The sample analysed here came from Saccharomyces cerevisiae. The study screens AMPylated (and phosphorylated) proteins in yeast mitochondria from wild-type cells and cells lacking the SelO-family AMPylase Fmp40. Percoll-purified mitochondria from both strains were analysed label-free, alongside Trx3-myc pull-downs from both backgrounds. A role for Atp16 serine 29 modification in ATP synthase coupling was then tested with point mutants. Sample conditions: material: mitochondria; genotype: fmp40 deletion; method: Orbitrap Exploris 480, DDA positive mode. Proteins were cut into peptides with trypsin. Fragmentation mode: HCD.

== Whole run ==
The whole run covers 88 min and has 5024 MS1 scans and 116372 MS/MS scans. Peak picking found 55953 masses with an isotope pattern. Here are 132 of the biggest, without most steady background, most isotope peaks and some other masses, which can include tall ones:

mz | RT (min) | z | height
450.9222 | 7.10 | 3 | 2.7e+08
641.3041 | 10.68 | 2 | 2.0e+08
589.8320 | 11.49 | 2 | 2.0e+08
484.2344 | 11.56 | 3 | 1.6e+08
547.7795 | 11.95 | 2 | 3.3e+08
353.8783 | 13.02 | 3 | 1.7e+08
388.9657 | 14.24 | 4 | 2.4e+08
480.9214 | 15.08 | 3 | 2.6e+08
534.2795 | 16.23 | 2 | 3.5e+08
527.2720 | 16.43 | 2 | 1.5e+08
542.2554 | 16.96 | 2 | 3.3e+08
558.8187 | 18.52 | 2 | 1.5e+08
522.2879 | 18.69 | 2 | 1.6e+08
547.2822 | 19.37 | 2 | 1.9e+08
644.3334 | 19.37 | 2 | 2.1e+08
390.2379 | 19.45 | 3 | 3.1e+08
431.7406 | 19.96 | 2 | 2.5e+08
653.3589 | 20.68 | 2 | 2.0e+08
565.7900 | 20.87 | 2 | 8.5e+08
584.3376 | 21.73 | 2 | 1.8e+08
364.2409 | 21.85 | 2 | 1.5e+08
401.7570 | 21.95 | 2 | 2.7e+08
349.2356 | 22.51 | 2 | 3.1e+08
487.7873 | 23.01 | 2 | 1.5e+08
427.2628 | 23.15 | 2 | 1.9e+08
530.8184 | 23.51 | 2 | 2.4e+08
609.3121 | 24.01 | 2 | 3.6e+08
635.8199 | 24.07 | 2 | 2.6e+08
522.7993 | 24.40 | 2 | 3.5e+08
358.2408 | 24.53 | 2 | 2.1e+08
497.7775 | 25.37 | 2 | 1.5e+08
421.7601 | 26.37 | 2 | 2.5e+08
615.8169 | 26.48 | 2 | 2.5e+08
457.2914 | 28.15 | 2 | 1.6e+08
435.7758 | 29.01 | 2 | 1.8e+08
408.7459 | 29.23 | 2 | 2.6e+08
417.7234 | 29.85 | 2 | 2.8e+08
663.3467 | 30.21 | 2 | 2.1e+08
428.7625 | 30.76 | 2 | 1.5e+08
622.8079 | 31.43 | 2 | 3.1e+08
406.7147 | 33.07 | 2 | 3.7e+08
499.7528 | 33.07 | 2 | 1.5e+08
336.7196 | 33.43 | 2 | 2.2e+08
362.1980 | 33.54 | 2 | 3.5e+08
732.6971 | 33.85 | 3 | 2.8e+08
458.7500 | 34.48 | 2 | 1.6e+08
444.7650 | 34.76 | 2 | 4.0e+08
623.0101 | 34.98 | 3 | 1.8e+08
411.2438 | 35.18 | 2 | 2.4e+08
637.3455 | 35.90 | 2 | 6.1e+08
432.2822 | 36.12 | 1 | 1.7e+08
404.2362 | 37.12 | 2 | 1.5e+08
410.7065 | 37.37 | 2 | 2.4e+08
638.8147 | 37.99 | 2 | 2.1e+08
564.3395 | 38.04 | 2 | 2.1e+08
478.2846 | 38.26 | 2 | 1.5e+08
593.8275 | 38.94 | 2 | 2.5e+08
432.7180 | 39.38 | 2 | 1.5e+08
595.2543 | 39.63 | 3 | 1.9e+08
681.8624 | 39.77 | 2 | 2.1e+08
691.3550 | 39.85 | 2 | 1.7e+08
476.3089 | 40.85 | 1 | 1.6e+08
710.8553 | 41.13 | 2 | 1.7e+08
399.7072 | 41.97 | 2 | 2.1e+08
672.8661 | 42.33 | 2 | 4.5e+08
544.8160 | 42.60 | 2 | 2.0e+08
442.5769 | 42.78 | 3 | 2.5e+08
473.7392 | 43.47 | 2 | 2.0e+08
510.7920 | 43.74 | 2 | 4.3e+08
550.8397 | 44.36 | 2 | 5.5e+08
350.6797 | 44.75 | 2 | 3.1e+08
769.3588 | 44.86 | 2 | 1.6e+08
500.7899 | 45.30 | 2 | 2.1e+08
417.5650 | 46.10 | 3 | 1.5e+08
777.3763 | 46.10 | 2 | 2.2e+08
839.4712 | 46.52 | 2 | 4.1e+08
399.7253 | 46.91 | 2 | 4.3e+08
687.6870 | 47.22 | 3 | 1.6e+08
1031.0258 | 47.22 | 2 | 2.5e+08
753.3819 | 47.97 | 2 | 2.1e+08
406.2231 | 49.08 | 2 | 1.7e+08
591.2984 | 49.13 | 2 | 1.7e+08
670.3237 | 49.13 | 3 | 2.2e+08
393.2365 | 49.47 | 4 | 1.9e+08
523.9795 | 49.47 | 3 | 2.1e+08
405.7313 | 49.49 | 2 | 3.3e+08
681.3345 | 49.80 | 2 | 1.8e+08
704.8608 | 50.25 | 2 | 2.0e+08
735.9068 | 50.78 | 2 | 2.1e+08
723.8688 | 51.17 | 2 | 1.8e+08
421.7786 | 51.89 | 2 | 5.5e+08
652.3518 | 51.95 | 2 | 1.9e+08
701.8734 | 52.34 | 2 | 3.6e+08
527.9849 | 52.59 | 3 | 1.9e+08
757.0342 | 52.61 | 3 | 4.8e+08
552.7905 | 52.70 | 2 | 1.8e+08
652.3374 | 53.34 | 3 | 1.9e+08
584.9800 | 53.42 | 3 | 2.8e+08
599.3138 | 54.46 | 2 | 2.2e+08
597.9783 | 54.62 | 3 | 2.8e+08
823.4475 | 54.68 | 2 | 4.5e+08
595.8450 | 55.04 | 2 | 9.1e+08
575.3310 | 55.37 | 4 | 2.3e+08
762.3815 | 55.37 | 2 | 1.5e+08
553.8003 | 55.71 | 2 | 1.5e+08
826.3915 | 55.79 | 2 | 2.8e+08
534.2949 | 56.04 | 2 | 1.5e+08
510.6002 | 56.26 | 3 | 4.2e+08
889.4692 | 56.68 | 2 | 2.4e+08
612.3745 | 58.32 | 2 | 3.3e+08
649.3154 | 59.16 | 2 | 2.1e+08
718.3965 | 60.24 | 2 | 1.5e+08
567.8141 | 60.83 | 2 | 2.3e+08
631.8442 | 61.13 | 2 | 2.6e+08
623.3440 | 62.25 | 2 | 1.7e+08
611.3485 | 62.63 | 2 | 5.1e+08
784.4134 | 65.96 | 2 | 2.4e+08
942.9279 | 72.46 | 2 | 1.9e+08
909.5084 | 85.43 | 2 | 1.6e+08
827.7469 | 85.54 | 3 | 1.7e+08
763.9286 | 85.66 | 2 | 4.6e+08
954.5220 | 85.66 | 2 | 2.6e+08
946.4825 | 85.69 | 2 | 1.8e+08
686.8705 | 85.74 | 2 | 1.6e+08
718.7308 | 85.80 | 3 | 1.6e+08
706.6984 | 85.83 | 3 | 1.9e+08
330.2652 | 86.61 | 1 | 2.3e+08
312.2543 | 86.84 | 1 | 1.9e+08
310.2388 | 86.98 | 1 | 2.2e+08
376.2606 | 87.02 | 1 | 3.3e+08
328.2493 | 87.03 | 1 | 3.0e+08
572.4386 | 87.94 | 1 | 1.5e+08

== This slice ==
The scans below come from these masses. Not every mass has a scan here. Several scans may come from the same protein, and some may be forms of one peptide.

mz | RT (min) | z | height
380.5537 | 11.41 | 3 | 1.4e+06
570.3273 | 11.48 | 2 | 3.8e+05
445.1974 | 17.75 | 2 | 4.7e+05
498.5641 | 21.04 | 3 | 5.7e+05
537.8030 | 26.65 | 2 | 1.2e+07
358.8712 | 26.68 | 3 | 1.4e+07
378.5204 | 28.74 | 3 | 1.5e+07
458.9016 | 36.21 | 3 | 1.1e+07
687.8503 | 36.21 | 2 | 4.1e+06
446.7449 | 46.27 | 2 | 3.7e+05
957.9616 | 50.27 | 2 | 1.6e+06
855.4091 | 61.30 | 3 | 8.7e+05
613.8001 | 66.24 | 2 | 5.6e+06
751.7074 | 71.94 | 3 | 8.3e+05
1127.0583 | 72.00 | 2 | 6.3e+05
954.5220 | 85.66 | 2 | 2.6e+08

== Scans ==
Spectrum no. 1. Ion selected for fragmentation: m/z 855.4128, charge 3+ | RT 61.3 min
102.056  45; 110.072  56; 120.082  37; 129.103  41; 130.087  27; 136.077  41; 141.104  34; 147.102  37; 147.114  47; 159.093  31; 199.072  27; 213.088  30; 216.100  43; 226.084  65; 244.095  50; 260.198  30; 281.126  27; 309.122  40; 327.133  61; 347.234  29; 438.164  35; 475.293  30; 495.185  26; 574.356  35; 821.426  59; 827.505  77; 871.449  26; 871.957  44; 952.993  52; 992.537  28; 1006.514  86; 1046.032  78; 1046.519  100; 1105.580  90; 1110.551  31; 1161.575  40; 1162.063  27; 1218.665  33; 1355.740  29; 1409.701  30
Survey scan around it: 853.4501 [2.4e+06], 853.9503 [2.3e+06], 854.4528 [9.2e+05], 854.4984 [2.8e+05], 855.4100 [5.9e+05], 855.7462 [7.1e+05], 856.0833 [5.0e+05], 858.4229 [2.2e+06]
Ranking: unidentified

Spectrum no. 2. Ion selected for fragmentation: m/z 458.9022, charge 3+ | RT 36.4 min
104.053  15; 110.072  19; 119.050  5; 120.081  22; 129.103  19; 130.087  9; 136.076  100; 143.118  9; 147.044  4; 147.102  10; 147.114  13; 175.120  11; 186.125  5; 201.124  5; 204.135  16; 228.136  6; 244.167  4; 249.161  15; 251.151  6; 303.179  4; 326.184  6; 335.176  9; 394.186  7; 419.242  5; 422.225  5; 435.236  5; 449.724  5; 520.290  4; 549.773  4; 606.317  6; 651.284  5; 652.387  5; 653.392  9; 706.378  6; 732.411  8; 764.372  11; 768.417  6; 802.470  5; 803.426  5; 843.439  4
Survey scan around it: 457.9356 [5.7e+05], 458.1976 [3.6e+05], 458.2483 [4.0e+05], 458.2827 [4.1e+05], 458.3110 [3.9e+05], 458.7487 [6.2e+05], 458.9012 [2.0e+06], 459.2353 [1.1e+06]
Ranking: {"YLDNHGLNIMGK": "near certain"}
Protein: Large ribosomal subunit protein mL44 (MRPL3, P36516)
Ion assignments:
104.053  immonium M
110.072  immonium H
129.103  y1-H2O
130.087  y1-NH3
136.076  immonium Y
147.114  y1
186.125  y2-H2O
204.135  y2
228.136  internal-LN
249.161  a2
335.176  y3
435.236  y8 2+
549.773  y10 2+
606.317  y11 2+
732.411  y7

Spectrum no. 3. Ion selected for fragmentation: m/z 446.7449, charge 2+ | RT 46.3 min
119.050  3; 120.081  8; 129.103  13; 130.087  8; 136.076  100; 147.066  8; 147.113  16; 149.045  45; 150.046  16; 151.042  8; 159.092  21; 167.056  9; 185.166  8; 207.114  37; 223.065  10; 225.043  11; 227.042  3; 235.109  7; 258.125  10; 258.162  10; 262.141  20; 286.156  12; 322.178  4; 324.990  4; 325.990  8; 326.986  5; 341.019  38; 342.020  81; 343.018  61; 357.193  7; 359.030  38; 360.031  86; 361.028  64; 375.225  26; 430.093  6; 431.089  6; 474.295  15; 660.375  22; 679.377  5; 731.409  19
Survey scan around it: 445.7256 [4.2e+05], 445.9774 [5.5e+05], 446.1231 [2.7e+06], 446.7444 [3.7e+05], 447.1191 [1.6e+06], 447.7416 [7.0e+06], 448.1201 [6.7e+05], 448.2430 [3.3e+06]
Ranking: {"KELDM(+15.99)LK": "toss-up", "NELEFLK": "long shot"}
More than one sequence is compatible with the scan.
Ion assignments for the leading candidate:
129.103  y1-H2O
130.087  y1-NH3
147.113  y1

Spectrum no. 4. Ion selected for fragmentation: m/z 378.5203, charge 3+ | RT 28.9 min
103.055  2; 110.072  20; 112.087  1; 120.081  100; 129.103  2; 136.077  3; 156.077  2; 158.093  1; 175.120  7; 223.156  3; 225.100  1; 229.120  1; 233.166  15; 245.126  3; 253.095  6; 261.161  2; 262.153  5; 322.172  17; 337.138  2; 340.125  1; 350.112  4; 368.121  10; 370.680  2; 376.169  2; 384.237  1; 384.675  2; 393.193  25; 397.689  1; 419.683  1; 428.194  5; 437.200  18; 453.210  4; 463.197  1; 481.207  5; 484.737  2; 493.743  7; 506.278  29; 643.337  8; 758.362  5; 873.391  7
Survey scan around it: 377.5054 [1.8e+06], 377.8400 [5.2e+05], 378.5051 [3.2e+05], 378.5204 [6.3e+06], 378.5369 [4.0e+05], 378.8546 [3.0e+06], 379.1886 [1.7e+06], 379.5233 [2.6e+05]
Ranking: {"FIDDHIMSR": "near certain"}
Protein: Large ribosomal subunit protein mL44 (MRPL3, P36516)
Ion assignments:
110.072  immonium H
112.087  immonium R-NH3
120.081  immonium F
158.093  y1-NH3
175.120  y1
225.100  internal-DH-CO
229.120  internal-ID
233.166  a2
245.126  y2-NH3
253.095  internal-DH
261.161  b2
262.153  y2
322.172  y5 2+
368.121  internal-DDH
370.680  y6-H2O 2+
376.169  y3-NH3
393.193  y3
428.194  y7-H2O 2+
437.200  y7 2+
481.207  internal-IDDH
484.737  y8-H2O 2+
493.743  y8 2+
506.278  y4
643.337  y5
758.362  y6
873.391  y7

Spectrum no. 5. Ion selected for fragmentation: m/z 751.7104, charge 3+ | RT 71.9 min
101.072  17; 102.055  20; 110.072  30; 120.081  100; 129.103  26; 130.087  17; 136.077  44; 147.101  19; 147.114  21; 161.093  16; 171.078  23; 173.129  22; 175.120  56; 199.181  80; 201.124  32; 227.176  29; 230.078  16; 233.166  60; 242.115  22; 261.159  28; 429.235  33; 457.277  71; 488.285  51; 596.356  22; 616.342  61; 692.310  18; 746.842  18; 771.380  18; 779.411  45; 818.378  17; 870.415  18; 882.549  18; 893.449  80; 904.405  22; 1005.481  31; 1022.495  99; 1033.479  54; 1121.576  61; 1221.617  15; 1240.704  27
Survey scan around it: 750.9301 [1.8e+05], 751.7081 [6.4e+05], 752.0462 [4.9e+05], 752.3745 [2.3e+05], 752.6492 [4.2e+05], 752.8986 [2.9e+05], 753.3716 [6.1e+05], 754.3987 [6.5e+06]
Ranking: {"IISDIDNFDVVENYQALER": "near certain"}
Protein: Mitochondrial intermediate peptidase (OCT1, P35999)
Ion assignments:
101.072  immonium Q
102.055  immonium E
120.081  immonium F
136.077  immonium Y
173.129  internal-IS-CO
175.120  y1
199.181  a2
201.124  internal-IS
227.176  b2
230.078  internal-DN
429.235  b4
488.285  y4
616.342  y5
771.380  b7
779.411  y6
893.449  y7
1005.481  y8-NH3
1022.495  y8
1033.479  b9
1121.576  y9

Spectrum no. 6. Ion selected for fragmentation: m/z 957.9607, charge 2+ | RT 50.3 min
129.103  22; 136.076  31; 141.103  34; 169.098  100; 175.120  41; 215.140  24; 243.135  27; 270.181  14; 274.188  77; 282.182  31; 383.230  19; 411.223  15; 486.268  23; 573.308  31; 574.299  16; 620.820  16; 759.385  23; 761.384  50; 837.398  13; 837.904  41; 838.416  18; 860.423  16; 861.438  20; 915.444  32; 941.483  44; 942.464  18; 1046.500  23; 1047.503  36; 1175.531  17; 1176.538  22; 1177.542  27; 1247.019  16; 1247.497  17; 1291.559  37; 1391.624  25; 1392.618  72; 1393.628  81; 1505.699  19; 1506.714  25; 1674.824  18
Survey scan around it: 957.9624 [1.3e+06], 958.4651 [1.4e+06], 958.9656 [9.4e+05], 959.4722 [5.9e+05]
Ranking: {"LEPAITDEGETWSPDVR": "near certain"}
Protein: Mitochondrial intermediate peptidase (OCT1, P35999)
Ion assignments:
175.120  y1
215.140  a2
243.135  b2
274.188  y2
282.182  internal-PAI
383.230  a4
411.223  b4
486.268  y4
573.308  y5
759.385  y6
860.423  y7
1046.500  y9
1175.531  y10
1176.538  y10 13C
1177.542  y10 13C2
1391.624  y12

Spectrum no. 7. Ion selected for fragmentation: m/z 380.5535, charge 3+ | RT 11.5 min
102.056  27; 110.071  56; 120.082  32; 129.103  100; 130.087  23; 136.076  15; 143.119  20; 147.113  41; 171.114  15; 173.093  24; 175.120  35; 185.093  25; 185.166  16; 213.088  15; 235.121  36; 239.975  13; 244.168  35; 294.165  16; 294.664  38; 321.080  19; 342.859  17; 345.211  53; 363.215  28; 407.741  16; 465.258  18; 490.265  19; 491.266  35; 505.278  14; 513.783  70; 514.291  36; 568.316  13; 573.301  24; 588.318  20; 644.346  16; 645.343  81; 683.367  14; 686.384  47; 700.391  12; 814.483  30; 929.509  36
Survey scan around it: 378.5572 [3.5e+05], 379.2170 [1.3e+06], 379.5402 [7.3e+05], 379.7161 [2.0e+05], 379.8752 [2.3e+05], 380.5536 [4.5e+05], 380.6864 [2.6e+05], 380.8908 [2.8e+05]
Ranking: {"LPDKINNPTK": "near certain"}
Protein: Large ribosomal subunit protein mL44 (MRPL3, P36516)
Ion assignments:
129.103  y1-H2O
130.087  y1-NH3
147.113  y1
342.859  y9 3+
345.211  y3
407.741  y7 2+
465.258  y8 2+
505.278  y9-NH3 2+
513.783  y9 2+
573.301  y5
686.384  y6
814.483  y7
929.509  y8

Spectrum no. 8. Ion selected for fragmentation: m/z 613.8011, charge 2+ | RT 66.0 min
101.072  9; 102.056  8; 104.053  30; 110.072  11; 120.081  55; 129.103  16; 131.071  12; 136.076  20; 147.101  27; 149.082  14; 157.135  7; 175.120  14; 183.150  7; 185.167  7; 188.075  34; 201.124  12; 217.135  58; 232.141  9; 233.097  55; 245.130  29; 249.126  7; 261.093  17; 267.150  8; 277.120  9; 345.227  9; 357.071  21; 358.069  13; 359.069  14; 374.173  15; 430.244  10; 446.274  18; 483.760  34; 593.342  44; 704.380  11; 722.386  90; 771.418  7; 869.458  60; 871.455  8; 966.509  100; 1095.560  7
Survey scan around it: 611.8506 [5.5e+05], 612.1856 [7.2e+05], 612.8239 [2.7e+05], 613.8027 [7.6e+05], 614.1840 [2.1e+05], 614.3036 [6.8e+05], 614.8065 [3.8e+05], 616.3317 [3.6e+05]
Ranking: {"MEPFEFTLGR": "near certain"}
Protein: Large ribosomal subunit protein mL44 (MRPL3, P36516)
Ion assignments:
102.056  immonium E
104.053  immonium M
120.081  immonium F
175.120  y1
217.135  internal-PF-CO
232.141  y2
233.097  a2
245.130  internal-PF
249.126  internal-FT
261.093  b2
277.120  internal-FE
345.227  y3
374.173  internal-EPF
446.274  y4
483.760  y8 2+
593.342  y5
704.380  y6-H2O
722.386  y6
869.458  y7
966.509  y8
1095.560  y9

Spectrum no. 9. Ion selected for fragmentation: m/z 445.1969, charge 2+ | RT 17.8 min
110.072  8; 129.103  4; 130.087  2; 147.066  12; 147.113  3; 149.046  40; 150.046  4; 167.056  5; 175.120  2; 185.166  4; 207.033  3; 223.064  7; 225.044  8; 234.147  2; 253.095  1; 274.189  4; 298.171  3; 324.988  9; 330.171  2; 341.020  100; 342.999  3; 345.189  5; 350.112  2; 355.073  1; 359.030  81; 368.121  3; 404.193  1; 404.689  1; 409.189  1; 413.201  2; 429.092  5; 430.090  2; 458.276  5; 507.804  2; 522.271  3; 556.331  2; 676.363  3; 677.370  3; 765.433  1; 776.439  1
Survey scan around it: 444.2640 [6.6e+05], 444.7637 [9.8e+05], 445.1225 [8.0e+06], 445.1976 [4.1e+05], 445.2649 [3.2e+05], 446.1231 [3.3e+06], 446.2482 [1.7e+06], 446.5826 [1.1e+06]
Ranking: {"DDHIM(+15.99)SR": "likely"}
Protein: Large ribosomal subunit protein mL44 (MRPL3, P36516), if the peptide is right
Ion assignments:
110.072  immonium H
175.120  y1
298.171  y5-CH4SO 2+
330.171  y5 2+
345.189  y3-CH4SO
350.112  b3-H2O
368.121  b3
409.189  y3
413.201  precursor-CH4SO 2+
458.276  y4-CH4SO
522.271  y4

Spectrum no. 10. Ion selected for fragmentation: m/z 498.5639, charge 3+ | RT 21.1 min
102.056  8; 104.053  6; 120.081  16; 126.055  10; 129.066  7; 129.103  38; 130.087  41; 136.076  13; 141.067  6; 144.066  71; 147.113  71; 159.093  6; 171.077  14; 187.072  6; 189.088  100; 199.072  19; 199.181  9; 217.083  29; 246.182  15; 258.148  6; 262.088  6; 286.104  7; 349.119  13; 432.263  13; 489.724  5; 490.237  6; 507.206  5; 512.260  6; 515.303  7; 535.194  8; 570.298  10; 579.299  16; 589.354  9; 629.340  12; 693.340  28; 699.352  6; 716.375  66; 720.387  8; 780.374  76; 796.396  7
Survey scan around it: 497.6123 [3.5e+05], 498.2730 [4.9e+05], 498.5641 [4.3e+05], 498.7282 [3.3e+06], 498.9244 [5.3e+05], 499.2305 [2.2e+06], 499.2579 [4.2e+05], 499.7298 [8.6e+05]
Ranking: {"GGSDAM(+15.99)EFIAQSHK": "toss-up"}
Protein: Mitochondrial intermediate peptidase (OCT1, P35999), if the peptide is right
Ion assignments:
102.056  immonium E
104.053  immonium M
120.081  immonium F
129.103  y1-H2O
130.087  y1-NH3
147.113  y1
570.298  y5
Apparently also in the isolation window: DTSNM(+15.99)WVK, charge 2, m/z 498.73; its peaks: b2 217.083, y2 246.182, y3 432.263, y4 579.299, y5 693.340, y6 780.374

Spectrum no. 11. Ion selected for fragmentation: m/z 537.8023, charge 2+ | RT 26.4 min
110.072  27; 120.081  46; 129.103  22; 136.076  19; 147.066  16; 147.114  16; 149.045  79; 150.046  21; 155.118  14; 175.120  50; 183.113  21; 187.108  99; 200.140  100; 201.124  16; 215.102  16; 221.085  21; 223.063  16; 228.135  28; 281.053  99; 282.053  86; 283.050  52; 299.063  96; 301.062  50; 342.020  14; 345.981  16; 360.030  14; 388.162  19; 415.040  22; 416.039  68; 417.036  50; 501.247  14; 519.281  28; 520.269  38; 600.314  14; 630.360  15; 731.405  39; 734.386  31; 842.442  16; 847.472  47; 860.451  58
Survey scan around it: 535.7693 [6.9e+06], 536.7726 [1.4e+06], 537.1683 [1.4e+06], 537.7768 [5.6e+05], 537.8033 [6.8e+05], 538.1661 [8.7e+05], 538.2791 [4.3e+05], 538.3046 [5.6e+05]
Ranking: {"NLLSYHVTK": "very likely"}
Protein: Large ribosomal subunit protein mL44 (MRPL3, P36516)
Ion assignments:
110.072  immonium H
129.103  y1-H2O
136.076  immonium Y
147.114  y1
200.140  a2
228.135  b2
734.386  y6
847.472  y7

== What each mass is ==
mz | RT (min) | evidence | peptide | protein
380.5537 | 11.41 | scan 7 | LPDKINNPTK | MRPL3
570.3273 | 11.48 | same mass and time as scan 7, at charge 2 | LPDKINNPTK | MRPL3
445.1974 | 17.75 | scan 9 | DDHIM(+15.99)SR (uncertain) | MRPL3, if the peptide is right
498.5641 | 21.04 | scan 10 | GGSDAM(+15.99)EFIAQSHK (uncertain) | OCT1, if the peptide is right
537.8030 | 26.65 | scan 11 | NLLSYHVTK | MRPL3
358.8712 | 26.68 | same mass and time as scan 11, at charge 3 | NLLSYHVTK | MRPL3
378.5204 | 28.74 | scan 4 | FIDDHIMSR | MRPL3
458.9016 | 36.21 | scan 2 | YLDNHGLNIMGK | MRPL3
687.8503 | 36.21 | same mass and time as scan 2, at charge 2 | YLDNHGLNIMGK | MRPL3
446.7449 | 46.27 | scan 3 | KELDM(+15.99)LK (only a guess) | -
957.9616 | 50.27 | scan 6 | LEPAITDEGETWSPDVR | OCT1
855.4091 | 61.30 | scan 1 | unassigned | -
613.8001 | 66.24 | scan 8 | MEPFEFTLGR | MRPL3
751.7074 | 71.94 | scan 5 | IISDIDNFDVVENYQALER | OCT1
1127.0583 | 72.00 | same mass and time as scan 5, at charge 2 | IISDIDNFDVVENYQALER | OCT1
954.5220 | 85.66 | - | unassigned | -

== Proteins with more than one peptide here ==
- Scans 2, 4, 7, 8 and 11: 5 peptides of Large ribosomal subunit protein mL44 (MRPL3, P36516). These scans cover residues 127-136, 149-169, 219-228 and 282-290 of its 390 residues. Scan 9 may belong here too.
- Scans 5 and 6: 2 peptides of Mitochondrial intermediate peptidase (OCT1, P35999). These scans cover residues 446-462 and 654-672 of its 772 residues. Scan 10 may belong here too.